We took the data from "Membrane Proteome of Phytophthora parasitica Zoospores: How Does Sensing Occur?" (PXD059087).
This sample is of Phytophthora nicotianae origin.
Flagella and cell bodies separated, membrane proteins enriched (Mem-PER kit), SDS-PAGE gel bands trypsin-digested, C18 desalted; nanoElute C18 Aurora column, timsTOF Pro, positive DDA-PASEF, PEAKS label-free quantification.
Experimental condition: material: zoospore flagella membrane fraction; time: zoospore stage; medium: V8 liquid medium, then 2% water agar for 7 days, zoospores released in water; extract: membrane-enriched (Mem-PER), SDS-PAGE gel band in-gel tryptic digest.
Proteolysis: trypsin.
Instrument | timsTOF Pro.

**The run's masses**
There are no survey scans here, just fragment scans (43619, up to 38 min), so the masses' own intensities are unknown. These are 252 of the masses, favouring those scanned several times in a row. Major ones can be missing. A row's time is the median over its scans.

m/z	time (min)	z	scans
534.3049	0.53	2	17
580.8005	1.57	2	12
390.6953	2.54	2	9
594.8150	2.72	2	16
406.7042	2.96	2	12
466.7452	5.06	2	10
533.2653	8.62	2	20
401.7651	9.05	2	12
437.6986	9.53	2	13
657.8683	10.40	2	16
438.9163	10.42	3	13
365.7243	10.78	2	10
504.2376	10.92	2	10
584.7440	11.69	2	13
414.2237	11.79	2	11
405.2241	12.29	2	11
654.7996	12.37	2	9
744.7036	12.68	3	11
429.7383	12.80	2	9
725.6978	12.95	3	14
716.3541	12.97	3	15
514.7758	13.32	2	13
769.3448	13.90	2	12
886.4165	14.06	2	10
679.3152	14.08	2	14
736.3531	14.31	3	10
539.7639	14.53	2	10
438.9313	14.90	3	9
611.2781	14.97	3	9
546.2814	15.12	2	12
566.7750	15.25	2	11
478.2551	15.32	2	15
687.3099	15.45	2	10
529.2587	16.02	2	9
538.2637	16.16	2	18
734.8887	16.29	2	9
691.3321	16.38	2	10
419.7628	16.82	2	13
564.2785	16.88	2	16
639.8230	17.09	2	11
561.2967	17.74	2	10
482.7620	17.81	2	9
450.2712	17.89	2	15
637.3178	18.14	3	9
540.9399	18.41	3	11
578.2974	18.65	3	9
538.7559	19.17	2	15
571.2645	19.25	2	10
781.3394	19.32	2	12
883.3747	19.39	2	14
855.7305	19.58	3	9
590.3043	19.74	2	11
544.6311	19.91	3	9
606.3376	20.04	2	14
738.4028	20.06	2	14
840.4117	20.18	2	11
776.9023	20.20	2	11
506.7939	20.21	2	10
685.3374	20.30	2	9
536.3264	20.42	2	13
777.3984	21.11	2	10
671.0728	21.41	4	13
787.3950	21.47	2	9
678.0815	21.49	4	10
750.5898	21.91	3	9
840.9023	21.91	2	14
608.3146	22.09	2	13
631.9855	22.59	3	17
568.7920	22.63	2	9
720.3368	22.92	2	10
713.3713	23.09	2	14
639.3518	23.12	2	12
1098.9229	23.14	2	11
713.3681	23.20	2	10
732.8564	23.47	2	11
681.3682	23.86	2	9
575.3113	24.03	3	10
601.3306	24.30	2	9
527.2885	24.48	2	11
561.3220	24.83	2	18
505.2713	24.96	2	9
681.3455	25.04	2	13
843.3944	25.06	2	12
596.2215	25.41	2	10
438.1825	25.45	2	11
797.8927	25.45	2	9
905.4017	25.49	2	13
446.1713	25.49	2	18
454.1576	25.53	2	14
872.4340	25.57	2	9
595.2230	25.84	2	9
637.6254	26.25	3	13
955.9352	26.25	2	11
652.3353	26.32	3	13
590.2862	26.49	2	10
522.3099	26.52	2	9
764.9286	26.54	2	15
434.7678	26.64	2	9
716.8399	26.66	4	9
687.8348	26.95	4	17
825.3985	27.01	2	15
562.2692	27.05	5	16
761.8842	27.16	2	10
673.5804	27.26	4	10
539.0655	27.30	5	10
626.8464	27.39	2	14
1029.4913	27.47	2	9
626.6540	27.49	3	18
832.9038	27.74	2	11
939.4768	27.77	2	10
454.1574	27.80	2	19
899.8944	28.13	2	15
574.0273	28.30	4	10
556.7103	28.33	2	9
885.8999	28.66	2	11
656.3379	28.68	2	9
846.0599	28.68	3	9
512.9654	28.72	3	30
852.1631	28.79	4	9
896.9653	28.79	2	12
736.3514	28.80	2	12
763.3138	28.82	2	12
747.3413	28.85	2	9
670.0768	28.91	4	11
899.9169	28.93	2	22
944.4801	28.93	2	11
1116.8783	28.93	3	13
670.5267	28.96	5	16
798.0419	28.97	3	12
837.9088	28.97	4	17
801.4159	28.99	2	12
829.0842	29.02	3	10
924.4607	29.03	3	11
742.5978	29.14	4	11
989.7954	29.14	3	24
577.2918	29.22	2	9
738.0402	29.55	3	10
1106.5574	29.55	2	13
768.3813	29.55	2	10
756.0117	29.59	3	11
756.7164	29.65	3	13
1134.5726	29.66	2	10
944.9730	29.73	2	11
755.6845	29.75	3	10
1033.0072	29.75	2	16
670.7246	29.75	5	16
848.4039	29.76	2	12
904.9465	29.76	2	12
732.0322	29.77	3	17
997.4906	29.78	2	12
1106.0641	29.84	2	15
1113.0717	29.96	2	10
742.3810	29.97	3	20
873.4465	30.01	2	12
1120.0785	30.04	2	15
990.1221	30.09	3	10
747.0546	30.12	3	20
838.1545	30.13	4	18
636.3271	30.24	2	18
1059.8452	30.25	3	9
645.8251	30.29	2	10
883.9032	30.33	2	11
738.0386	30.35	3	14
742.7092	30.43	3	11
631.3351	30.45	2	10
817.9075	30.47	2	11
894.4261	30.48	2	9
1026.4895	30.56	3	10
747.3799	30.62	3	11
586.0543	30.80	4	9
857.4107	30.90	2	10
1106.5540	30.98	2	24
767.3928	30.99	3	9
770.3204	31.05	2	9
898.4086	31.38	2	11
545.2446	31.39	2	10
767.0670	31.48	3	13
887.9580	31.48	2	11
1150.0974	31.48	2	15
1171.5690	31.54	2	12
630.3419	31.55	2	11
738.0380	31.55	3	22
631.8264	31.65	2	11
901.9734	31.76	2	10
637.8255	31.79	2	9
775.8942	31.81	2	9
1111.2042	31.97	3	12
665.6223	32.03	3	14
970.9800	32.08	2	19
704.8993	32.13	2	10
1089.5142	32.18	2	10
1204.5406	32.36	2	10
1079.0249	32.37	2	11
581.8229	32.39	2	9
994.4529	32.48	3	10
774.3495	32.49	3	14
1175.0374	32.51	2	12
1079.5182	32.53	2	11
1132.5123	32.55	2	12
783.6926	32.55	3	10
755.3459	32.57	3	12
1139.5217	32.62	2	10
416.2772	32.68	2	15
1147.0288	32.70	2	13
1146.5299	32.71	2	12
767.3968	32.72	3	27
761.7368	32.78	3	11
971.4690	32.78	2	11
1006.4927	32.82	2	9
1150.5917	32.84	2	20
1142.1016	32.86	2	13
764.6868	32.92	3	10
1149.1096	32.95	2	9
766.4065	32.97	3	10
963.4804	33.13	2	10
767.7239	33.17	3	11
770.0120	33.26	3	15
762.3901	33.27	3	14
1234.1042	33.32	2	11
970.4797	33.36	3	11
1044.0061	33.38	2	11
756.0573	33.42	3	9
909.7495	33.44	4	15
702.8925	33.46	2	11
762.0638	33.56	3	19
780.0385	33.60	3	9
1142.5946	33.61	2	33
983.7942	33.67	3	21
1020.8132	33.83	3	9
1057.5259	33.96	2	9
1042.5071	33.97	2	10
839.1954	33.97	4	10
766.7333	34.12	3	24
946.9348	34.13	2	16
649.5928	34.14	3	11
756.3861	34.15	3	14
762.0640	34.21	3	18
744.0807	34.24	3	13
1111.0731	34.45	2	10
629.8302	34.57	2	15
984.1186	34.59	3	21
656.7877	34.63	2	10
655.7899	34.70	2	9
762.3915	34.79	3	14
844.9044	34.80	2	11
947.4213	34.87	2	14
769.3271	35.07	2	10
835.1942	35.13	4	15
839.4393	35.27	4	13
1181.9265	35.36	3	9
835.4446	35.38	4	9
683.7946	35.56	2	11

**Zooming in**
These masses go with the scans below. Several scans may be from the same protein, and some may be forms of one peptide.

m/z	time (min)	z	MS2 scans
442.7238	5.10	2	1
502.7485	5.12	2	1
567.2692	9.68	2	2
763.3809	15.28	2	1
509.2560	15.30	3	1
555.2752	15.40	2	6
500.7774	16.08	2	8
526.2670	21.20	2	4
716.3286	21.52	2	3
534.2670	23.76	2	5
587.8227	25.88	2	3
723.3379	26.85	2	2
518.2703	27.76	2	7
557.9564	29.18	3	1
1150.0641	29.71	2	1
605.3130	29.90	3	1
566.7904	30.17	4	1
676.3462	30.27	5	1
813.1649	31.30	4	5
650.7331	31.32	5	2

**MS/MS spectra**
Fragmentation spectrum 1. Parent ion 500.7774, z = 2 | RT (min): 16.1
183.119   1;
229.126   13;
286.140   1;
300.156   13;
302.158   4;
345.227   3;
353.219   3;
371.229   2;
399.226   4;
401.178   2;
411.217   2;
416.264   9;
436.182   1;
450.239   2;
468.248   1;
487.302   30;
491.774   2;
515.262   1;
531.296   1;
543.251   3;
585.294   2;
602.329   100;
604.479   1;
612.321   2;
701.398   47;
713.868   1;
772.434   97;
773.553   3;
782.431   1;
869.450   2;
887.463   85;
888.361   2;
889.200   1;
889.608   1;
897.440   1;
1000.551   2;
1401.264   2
Hits:
1) IDAVDAAAVR 0.99
What each peak is: {"internal DAV": 286.140, "b3": 300.156, "y3": 345.227, "a4": 371.229, "b4": 399.226, "y4": 416.264, "y5": 487.302, "p-H2O^2": 491.774, "b6": 585.294, "y6": 602.329, "y7": 701.398, "y8": 772.434, "y9-H2O": 869.450, "y9": 887.463, "p": 1000.551}

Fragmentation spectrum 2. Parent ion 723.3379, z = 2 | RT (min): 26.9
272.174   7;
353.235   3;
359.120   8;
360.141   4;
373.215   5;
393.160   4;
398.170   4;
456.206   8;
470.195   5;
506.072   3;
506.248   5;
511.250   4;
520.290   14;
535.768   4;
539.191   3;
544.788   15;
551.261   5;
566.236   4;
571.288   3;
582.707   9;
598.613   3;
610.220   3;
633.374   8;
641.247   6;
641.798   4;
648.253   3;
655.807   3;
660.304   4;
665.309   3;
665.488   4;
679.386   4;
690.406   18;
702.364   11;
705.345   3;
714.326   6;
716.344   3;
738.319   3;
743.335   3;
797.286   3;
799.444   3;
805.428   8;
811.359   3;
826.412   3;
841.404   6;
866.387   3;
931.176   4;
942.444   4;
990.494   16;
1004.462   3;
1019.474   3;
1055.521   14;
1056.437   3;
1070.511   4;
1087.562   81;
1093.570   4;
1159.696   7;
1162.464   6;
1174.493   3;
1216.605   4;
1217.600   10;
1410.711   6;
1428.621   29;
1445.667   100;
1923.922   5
Hits: unassigned

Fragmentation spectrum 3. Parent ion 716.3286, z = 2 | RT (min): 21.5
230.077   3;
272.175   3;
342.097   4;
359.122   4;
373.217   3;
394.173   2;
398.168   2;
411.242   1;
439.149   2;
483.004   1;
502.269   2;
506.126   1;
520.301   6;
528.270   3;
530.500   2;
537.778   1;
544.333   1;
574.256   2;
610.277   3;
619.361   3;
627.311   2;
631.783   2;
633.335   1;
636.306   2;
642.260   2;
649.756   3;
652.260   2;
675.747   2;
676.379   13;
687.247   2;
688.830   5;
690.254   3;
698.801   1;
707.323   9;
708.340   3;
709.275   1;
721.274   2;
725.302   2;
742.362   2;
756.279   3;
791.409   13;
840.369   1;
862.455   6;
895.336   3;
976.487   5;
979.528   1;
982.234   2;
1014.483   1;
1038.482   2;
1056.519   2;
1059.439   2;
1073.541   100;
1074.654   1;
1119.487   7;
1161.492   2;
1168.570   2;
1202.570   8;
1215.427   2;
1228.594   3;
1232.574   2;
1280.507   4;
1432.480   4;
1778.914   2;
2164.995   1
Hits:
1) DNEPNADGVFTPR 0.99
What each peak is: {"b2": 230.077, "y2": 272.175, "b3-NH3": 342.097, "b3": 359.122, "y3": 373.217, "internal PNAD": 398.168, "b4-NH3": 439.149, "y4-H2O": 502.269, "y10-H2O^2": 528.270, "y5": 619.361, "y6": 676.379, "p-H2O^2": 707.323, "b7": 756.279, "y7": 791.409, "y8": 862.455, "b9-NH3": 895.336, "y9": 976.487, "y10-NH3": 1056.519, "b10": 1059.439, "y10": 1073.541, "y11": 1202.570}

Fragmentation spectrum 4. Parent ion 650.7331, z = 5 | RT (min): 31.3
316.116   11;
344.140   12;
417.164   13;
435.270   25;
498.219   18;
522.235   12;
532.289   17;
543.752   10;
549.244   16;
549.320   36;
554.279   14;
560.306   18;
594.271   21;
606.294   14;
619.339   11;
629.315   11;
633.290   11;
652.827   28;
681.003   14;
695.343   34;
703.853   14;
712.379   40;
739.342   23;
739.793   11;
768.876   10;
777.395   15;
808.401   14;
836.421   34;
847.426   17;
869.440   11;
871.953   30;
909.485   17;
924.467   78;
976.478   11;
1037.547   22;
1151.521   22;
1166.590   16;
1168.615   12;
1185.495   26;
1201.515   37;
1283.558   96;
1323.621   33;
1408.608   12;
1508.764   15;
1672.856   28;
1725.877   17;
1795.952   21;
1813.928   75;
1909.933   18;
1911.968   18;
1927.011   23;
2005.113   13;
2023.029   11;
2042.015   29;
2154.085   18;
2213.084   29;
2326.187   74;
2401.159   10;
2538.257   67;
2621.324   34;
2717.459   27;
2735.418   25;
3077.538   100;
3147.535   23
Hits:
1) TADEVINDKEHALAATGPIHELPDYNFIR 0.99
What each peak is: {"internal ADE": 316.116, "b4": 417.164, "y3": 435.270, "b5-H2O": 498.219, "y4-NH3": 532.289, "y4": 549.320, "b6": 629.315, "b20^3": 695.343, "y5": 712.379, "y13-NH3^2": 777.395, "b23^3": 808.401, "y14^2": 836.421, "y15^2": 871.953, "y7": 924.467, "y8": 1037.547, "y9": 1166.590, "b12": 1323.621, "y15-NH3": 1725.877, "y16": 1813.928, "y17": 1927.011, "b21": 2213.084, "b22": 2326.187, "b24": 2538.257, "y23": 2621.324, "y27": 3077.538}

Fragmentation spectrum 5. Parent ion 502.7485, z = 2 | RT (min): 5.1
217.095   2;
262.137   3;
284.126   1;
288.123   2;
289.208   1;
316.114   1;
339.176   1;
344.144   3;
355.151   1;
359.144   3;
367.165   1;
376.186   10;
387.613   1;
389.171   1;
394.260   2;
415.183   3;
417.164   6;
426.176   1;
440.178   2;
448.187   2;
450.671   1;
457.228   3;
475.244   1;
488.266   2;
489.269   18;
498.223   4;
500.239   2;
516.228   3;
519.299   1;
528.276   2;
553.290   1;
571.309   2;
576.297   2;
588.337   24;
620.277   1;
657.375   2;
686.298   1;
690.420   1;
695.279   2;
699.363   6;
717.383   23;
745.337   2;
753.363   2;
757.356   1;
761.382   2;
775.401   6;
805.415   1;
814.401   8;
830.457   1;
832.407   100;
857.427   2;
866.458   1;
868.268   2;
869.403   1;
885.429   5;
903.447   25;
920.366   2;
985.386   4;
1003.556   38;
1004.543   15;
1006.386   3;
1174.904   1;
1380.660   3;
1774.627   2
Compared with scan 4, this peptide measures about 2245.15 Da lighter. The peaks in common include that scan's b4. Shifted by that mass: scan 4's y23 to 376.186 (y3 here), y27 to 832.407 (y7 here).
Hits:
1) TADEVINDK 0.99
What each peak is: {"y2": 262.137, "b3": 288.123, "internal ADE": 316.114, "internal DEV": 344.144, "y3": 376.186, "a4": 389.171, "internal ADEV": 415.183, "b4": 417.164, "internal DEVI": 457.228, "y4": 489.269, "b5-H2O": 498.223, "b5": 516.228, "y5-NH3": 571.309, "y5": 588.337, "y6-H2O": 699.363, "y6": 717.383, "y7-H2O": 814.401, "y7": 832.407, "y8-H2O": 885.429, "y8": 903.447}

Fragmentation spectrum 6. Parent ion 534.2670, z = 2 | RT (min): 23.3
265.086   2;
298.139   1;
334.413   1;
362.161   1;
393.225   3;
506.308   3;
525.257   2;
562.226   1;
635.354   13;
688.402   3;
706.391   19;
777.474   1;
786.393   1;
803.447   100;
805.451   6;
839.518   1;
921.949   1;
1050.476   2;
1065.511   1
Hits:
1) M[+31.9898]TPAEIFAR 0.90
What each peak is: {"b2": 265.086, "internal PAE": 298.139, "y3": 393.225, "y4": 506.308, "p-H2O^2": 525.257, "b5": 562.226, "y5": 635.354, "y6": 706.391, "y7": 803.447}

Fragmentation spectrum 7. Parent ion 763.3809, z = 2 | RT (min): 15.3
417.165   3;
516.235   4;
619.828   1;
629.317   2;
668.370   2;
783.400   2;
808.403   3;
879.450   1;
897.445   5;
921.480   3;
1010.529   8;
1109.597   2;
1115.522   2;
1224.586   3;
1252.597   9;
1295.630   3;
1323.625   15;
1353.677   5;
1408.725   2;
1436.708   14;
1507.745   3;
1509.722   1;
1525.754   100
Compared with scan 5, the neutral mass is about 521.26 Da heavier. Shared peaks include that scan's b4 and b5. Moved by the same mass: that scan's y2 to 783.400 (y7 here), y3 to 897.445 (y8 here), y4 to 1010.529 (y9 here), y5 to 1109.597 (y10 here), y7 to 1353.677 (y12 here).
Hits:
1) TADEVINDKEHALA 0.99
What each peak is: {"b4": 417.165, "b5": 516.235, "y11^2": 619.828, "b6": 629.317, "y6": 668.370, "y7": 783.400, "y8": 897.445, "y9": 1010.529, "y10": 1109.597, "b10": 1115.522, "a11": 1224.586, "b11": 1252.597, "a12": 1295.630, "b12": 1323.625, "y12": 1353.677, "b13": 1436.708, "p": 1525.754}

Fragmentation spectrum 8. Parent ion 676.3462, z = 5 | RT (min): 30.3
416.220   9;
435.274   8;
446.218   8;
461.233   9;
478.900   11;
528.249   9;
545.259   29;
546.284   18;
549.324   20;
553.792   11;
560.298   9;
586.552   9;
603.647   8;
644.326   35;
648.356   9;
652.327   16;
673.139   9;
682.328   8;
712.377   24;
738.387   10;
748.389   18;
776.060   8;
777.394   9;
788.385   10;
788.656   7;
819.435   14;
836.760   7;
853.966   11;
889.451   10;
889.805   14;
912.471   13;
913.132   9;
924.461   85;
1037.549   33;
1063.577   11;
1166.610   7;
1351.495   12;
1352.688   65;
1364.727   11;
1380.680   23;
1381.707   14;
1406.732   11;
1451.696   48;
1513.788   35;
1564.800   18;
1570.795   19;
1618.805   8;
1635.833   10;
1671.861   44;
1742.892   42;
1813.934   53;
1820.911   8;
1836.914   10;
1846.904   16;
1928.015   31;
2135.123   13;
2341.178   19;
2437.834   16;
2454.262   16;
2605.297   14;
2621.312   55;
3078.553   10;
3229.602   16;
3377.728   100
Compared with scan 4, this peptide measures about 128.07 Da heavier. Shared peaks include scan 4's y3, y4, y5, y7, y8, y16 and y23. Moved by the same mass: that scan's b12 to 1451.696 (b13 here), b21 to 2341.178 (b22 here), b22 to 2454.262 (b23 here).
Hits:
1) KTADEVINDKEHALAATGPIHELPDYNFIR 0.99
What each peak is: {"b4": 416.220, "y3": 435.274, "b5": 545.259, "y4": 549.324, "b6": 644.326, "y10^2": 652.327, "b12-NH3^2": 682.328, "y5": 712.377, "y12-H2O^2": 748.389, "y13-NH3^2": 777.394, "b25^3": 889.451, "y7": 924.461, "y8": 1037.549, "a12": 1352.688, "b12": 1380.680, "b13": 1451.696, "y12": 1513.788, "b14": 1564.800, "y13": 1570.795, "b15-NH3": 1618.805, "b15": 1635.833, "y14": 1671.861, "y15": 1742.892, "y16": 1813.934, "b18-H2O": 1846.904, "y19": 2135.123, "b22": 2341.178, "b23": 2454.262, "y23": 2621.312, "p": 3377.728}

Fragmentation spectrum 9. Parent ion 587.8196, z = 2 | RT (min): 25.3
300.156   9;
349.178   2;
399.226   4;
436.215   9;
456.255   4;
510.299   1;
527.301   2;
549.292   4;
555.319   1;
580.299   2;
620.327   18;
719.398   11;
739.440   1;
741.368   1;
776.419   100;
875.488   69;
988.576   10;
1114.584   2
Hits:
1) DALVGVAISSDK 0.99
What each peak is: {"b3": 300.156, "y3": 349.178, "b4": 399.226, "y5": 549.292, "b6": 555.319, "y6": 620.327, "y7": 719.398, "b8": 739.440, "y8": 776.419, "y9": 875.488, "y10": 988.576}

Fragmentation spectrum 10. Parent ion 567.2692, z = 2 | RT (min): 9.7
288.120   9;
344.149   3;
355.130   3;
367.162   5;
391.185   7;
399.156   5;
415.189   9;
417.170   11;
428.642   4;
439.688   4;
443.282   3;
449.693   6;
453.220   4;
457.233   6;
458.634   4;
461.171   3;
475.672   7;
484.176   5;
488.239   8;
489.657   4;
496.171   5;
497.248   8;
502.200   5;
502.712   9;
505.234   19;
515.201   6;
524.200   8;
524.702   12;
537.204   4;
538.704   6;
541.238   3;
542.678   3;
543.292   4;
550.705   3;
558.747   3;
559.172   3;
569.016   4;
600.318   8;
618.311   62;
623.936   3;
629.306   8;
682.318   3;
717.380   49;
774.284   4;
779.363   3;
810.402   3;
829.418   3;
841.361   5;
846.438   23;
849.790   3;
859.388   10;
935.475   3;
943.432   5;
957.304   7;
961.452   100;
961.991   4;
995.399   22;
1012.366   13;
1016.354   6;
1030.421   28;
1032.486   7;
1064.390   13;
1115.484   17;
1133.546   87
Relative to scan 5, this peptide measures about 129.04 Da heavier. Shared peaks include scan 5's b3. Shifted by that mass: scan 5's y2 to 391.185 (y3 here), y4 to 618.311 (y5 here), y5 to 717.380 (y6 here), y7 to 961.452 (y8 here), y8 to 1032.486 (y9 here).
Hits:
1) TADEVINDKE 0.99
What each peak is: {"b3": 288.120, "internal DEV": 344.149, "y3": 391.185, "b4-H2O": 399.156, "internal DEVI": 457.233, "y5": 618.311, "y6": 717.380, "b8-NH3": 841.361, "y8-H2O": 943.432, "y8": 961.452, "y9": 1032.486}

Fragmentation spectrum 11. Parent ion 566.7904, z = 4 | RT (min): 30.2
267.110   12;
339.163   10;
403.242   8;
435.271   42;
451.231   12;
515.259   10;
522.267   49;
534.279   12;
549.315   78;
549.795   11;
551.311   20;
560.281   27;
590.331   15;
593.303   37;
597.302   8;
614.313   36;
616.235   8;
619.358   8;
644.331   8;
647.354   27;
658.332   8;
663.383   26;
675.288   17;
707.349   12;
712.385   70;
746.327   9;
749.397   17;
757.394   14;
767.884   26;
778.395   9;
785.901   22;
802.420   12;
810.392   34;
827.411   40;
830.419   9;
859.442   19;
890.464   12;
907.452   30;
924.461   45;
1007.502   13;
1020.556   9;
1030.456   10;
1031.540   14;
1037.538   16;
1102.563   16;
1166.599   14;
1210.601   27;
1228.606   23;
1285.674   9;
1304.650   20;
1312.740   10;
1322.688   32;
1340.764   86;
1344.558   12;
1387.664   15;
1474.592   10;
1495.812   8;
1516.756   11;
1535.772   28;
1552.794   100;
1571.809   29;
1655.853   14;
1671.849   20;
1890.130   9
Against scan 4, this peptide measures about 985.50 Da lighter. Recurring here: that scan's y3, y4, y5, y7, y8 and y9. Moved by the same mass: scan 4's b24 to 1552.794 (b15 here).
Hits:
1) EHALAATGPIHELPDYNFIR 0.99
What each peak is: {"b2": 267.110, "y3": 435.271, "b4": 451.231, "b5": 522.267, "y4": 549.315, "b11^2": 549.795, "internal PIHEL": 590.331, "b6": 593.303, "b12^2": 614.313, "y5": 712.385, "y12^2": 757.394, "b15-H2O^2": 767.884, "y13^2": 785.901, "y6-NH3": 810.392, "y6": 827.411, "b9-H2O": 830.419, "y16^2": 907.452, "y7": 924.461, "y8": 1037.538, "y9": 1166.599, "b13-H2O": 1322.688, "b15": 1552.794, "y14": 1671.849}

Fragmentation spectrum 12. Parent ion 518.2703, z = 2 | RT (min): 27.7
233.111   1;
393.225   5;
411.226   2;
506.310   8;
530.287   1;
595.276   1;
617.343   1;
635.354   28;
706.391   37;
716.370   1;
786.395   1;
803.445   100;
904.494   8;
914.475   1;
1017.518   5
Against scan 6, the neutral mass is about 31.99 Da lighter. Shared peaks include that scan's y3, y4, y5, y6 and y7.
Hits:
1) MTPAEIFAR 0.99
What each peak is: {"y3": 393.225, "internal PAEI": 411.226, "y4": 506.310, "y5-H2O": 617.343, "y5": 635.354, "y6": 706.391, "y7": 803.445, "y8": 904.494}

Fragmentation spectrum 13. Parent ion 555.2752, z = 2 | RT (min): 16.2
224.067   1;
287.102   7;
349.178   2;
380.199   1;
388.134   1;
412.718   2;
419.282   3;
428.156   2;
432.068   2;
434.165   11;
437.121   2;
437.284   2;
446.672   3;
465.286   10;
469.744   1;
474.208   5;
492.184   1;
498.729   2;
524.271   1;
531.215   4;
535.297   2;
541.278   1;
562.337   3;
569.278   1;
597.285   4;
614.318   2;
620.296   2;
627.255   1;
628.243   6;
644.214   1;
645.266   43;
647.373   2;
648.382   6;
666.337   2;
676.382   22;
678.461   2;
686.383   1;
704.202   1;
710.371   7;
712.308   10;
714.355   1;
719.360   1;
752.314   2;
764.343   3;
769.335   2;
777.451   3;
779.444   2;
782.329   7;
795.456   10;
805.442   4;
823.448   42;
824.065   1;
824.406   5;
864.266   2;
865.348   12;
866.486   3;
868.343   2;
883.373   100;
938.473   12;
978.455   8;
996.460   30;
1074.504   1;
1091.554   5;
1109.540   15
Hits: not identified

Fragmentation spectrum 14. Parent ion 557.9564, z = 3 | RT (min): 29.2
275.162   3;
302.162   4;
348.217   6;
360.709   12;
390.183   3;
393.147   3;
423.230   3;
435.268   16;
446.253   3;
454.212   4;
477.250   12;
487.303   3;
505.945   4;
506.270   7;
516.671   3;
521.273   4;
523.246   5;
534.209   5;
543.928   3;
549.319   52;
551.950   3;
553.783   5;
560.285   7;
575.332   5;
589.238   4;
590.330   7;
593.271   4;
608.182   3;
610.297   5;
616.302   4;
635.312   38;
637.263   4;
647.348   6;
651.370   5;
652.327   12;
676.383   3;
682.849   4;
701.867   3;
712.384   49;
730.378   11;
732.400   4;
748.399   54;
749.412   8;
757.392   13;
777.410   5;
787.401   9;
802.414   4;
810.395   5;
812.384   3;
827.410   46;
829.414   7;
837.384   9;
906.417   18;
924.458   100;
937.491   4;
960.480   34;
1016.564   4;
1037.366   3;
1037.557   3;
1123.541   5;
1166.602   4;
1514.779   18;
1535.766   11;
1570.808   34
Against scan 11, this peptide measures about 592.29 Da lighter. Recurring here: scan 11's y3, y4, y5, y6, y7, y8, y9 and y12^2.
Hits:
1) TGPIHELPDYNFIR 0.99
What each peak is: {"y4^2": 275.162, "b8^2": 423.230, "y3": 435.268, "y7-NH3^2": 454.212, "internal PIHE": 477.250, "b5": 506.270, "y4": 549.319, "p-H2O^3": 551.950, "internal PIHEL": 590.330, "b11-H2O^2": 610.297, "b6": 635.312, "internal PDYNF": 637.263, "y10^2": 652.327, "y5": 712.384, "b7-H2O": 730.378, "b7": 748.399, "y12^2": 757.392, "y6": 827.410, "y7": 924.458, "b9": 960.480, "y8": 1037.557, "b10": 1123.541, "y9": 1166.602, "y13": 1570.808}

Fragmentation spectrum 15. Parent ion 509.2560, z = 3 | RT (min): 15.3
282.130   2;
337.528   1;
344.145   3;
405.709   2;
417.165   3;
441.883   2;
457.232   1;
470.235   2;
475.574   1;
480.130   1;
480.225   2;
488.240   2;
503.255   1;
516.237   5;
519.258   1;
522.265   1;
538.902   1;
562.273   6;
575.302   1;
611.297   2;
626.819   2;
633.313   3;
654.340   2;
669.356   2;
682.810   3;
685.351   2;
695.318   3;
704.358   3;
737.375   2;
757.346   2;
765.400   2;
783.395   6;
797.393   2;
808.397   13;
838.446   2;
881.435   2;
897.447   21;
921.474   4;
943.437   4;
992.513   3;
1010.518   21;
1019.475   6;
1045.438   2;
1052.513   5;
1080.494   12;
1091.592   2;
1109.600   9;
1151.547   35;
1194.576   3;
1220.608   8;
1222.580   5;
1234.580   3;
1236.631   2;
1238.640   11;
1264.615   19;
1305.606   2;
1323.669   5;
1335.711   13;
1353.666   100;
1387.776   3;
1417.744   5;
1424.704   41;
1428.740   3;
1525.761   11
Same neutral mass as scan 7, at another charge and at about the same time. Shared peaks include that scan's b4, b5, y7, y8, y9, y10 and y12.
Hits:
1) TADEVINDKEHALA 0.99
What each peak is: {"internal DEV": 344.145, "b4": 417.165, "internal DEVI": 457.232, "y13^3": 475.574, "a5": 488.240, "p-H2O^3": 503.255, "b5": 516.237, "y5-H2O": 522.265, "b6-H2O": 611.297, "y7-H2O": 765.400, "y7": 783.395, "y8": 897.447, "y9-H2O": 992.513, "y9": 1010.518, "y10-H2O": 1091.592, "y10": 1109.600, "y11-H2O": 1220.608, "b11-H2O": 1234.580, "y11": 1238.640, "b12-H2O": 1305.606, "y12": 1353.666, "y13": 1424.704, "p": 1525.761}

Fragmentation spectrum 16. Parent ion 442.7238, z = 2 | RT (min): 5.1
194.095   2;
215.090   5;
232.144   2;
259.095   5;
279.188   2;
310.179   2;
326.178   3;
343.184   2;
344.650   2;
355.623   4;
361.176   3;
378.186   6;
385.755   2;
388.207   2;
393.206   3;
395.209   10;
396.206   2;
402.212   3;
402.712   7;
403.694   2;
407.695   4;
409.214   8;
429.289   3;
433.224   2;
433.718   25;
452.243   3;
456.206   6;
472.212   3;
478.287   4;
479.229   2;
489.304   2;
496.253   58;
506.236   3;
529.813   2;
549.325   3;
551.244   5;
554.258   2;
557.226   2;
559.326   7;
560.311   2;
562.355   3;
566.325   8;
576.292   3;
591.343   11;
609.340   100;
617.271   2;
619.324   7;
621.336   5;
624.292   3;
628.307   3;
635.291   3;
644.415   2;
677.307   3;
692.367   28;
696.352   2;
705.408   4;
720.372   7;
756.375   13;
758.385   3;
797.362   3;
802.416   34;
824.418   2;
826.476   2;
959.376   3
Hits:
1) QM[+15.9949]LTYGR 0.90
What each peak is: {"y2": 232.144, "y3-NH3": 378.186, "y3": 395.209, "p-H2O^2": 433.718, "y4-NH3": 479.229, "y4": 496.253, "y5": 609.340, "b5-H2O": 635.291, "y6": 756.375}

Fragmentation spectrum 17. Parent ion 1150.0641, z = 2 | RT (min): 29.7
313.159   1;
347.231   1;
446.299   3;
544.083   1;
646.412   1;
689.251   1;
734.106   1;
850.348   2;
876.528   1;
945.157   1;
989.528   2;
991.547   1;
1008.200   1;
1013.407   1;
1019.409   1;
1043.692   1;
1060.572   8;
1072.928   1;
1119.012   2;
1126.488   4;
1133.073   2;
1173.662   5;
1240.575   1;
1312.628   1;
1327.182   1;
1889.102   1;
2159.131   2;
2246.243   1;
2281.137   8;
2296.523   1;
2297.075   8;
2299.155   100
Hits:
1) AASTTSTDDYILANDNTVVISK 0.90
What each peak is: {"y3": 347.231, "y4": 446.299, "y6": 646.412, "b9": 850.348, "y9": 989.528, "b10": 1013.407, "y10": 1060.572, "b11": 1126.488, "y11": 1173.662}

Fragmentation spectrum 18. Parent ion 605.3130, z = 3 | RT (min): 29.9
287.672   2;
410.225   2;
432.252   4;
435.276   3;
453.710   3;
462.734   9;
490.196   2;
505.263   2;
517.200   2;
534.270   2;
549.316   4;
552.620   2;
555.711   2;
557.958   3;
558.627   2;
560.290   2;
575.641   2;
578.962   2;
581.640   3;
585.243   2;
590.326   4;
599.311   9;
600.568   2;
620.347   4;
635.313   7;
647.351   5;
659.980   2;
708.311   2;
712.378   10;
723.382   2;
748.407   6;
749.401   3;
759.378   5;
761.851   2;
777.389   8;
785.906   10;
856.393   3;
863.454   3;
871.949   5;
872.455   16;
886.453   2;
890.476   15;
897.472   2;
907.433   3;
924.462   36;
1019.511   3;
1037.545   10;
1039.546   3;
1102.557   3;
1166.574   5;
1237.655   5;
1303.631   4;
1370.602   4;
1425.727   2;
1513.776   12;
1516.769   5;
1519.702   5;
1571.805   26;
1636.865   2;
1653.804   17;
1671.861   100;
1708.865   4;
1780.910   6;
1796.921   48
Against scan 14, the neutral mass is about 142.07 Da heavier. Shared peaks include that scan's y3, y4, y5, y7 and y8. Shifted by that mass: that scan's b6 to 777.389 (b8 here), b7 to 890.476 (b9 here), b9 to 1102.557 (b11 here).
Hits:
1) AATGPIHELPDYNFIR 0.99
What each peak is: {"y3": 435.276, "y7^2": 462.734, "internal PDYN": 490.196, "y4": 549.316, "y14^3": 557.958, "p-H2O^3": 599.311, "y5": 712.378, "a8": 749.401, "b8-H2O": 759.378, "b8": 777.389, "y13^2": 785.906, "y15^2": 871.949, "b9-H2O": 872.455, "b9": 890.476, "y7-NH3": 907.433, "y7": 924.462, "y8": 1037.545, "b11": 1102.557, "y9": 1166.574, "y10": 1303.631, "y12": 1513.776, "y14": 1671.861}

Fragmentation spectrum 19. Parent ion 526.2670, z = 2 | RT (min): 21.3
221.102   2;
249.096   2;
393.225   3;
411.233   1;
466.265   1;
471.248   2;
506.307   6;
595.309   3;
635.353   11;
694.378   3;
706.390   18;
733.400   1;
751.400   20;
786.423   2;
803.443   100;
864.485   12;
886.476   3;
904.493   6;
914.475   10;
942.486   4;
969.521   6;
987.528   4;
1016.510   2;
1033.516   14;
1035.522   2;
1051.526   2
Against scan 12, this peptide measures about 15.99 Da heavier. Recurring here: that scan's y3, y4, y5, y6, y7 and y8.
Hits:
1) M[+15.9949]TPAEIFAR 0.99
What each peak is: {"y3": 393.225, "y4": 506.307, "b6-CH4SO": 595.309, "y5": 635.353, "y6": 706.390, "y7-NH3": 786.423, "y7": 803.443, "y8-H2O": 886.476, "y8": 904.493, "p": 1051.526}

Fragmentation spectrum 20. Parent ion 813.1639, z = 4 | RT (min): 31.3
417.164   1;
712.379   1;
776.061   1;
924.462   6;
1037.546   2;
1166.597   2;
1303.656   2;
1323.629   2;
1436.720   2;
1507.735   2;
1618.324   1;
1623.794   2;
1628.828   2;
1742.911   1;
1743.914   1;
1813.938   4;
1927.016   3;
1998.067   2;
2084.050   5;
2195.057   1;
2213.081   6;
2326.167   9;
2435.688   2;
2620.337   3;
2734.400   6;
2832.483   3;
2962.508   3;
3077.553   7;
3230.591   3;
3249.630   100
The same neutral mass as scan 4, in a different charge state and at about the same time. Shared peaks include scan 4's b22, y5, y7, y8, y9, y16, y17 and y27.
Hits:
1) TADEVINDKEHALAATGPIHELPDYNFIR 0.90
What each peak is: {"b4": 417.164, "y5": 712.379, "b22^3": 776.061, "y7": 924.462, "y8": 1037.546, "y9": 1166.597, "y10": 1303.656, "b12": 1323.629, "b13": 1436.720, "b14": 1507.735, "y15": 1742.911, "y15 iso1": 1743.914, "y16": 1813.938, "y17": 1927.016, "y18": 1998.067, "b20": 2084.050, "b21-H2O": 2195.057, "b21": 2213.081, "b22": 2326.167, "y24": 2734.400, "y26": 2962.508, "y27": 3077.553, "p": 3249.630}

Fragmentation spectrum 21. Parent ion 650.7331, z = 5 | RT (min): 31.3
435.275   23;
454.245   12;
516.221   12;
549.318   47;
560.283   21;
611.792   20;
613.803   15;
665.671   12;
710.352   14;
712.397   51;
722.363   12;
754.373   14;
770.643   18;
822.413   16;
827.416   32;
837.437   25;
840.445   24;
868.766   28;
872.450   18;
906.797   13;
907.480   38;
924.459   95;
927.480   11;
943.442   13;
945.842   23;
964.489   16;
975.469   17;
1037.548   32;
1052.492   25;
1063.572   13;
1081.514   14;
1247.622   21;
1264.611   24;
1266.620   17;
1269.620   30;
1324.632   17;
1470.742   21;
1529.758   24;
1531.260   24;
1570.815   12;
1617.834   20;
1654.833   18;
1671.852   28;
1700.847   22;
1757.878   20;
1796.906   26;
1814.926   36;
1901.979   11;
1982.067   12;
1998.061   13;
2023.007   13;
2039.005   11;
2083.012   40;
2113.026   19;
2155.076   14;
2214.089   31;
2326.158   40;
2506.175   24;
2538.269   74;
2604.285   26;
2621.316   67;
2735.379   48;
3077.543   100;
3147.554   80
Same precursor as scan 4 and at about the same time. Shared peaks include that scan's b22, b24, y3, y4, y7, y8, y23 and y27.
Hits:
1) TADEVINDKEHALAATGPIHELPDYNFIR 0.99
What each peak is: {"y3": 435.275, "b5": 516.221, "y4": 549.318, "b13-NH3^2": 710.352, "b14^2": 754.373, "y6": 827.416, "y16^2": 907.480, "y7": 924.459, "y8": 1037.548, "b24^2": 1269.620, "b28-NH3^2": 1529.758, "y13": 1570.815, "y14-NH3": 1654.833, "y14": 1671.852, "y16-NH3": 1796.906, "y18": 1998.061, "b22": 2326.158, "b24": 2538.269, "y23-NH3": 2604.285, "y23": 2621.316, "y27": 3077.543}

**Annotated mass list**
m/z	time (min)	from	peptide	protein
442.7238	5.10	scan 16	QM[+15.9949]LTYGR	mitochondrial processing peptidase (W2LCI8)
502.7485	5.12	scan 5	TADEVINDK	mitochondrial processing peptidase (W2LCI8)
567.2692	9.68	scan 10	TADEVINDKE	mitochondrial processing peptidase (W2LCI8)
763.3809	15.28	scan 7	TADEVINDKEHALA	mitochondrial processing peptidase (W2LCI8)
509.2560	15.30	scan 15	TADEVINDKEHALA	mitochondrial processing peptidase (W2LCI8)
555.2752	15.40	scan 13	unassigned	-
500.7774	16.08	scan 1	IDAVDAAAVR	mitochondrial processing peptidase (W2LCI8)
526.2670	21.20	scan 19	M[+15.9949]TPAEIFAR	mitochondrial processing peptidase (W2LCI8)
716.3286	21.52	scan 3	DNEPNADGVFTPR	Uncharacterized protein (A0A0W8DVB8)
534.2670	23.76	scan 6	M[+31.9898]TPAEIFAR	mitochondrial processing peptidase (W2LCI8)
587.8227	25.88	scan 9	DALVGVAISSDK	Uncharacterized protein (A0A0W8DVB8)
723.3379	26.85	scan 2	unassigned	-
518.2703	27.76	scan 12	MTPAEIFAR	mitochondrial processing peptidase (W2LCI8)
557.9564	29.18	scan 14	TGPIHELPDYNFIR	mitochondrial processing peptidase (W2LCI8)
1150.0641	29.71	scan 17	AASTTSTDDYILANDNTVVISK	Uncharacterized protein (A0A0W8DVB8)
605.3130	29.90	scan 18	AATGPIHELPDYNFIR	mitochondrial processing peptidase (W2LCI8)
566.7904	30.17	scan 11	EHALAATGPIHELPDYNFIR	mitochondrial processing peptidase (W2LCI8)
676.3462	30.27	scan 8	KTADEVINDKEHALAATGPIHELPDYNFIR	mitochondrial processing peptidase (W2LCI8)
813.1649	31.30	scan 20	TADEVINDKEHALAATGPIHELPDYNFIR	mitochondrial processing peptidase (W2LCI8)
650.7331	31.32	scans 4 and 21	TADEVINDKEHALAATGPIHELPDYNFIR	mitochondrial processing peptidase (W2LCI8)

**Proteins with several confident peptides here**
- Scans 1, 4, 5, 6, 7, 8, 10, 11, 12, 14, 15, 16, 18, 19, 20 and 21: 11 peptides of mitochondrial processing peptidase (AM587_10010230, W2LCI8). These scans cover residues 402-408 and 410-458 of its 466 residues.
- Scans 3, 9 and 17: 3 peptides of Uncharacterized protein (AM587_10016765, A0A0W8DVB8). These scans cover residues 5-17 and 566-599 of its 604 residues.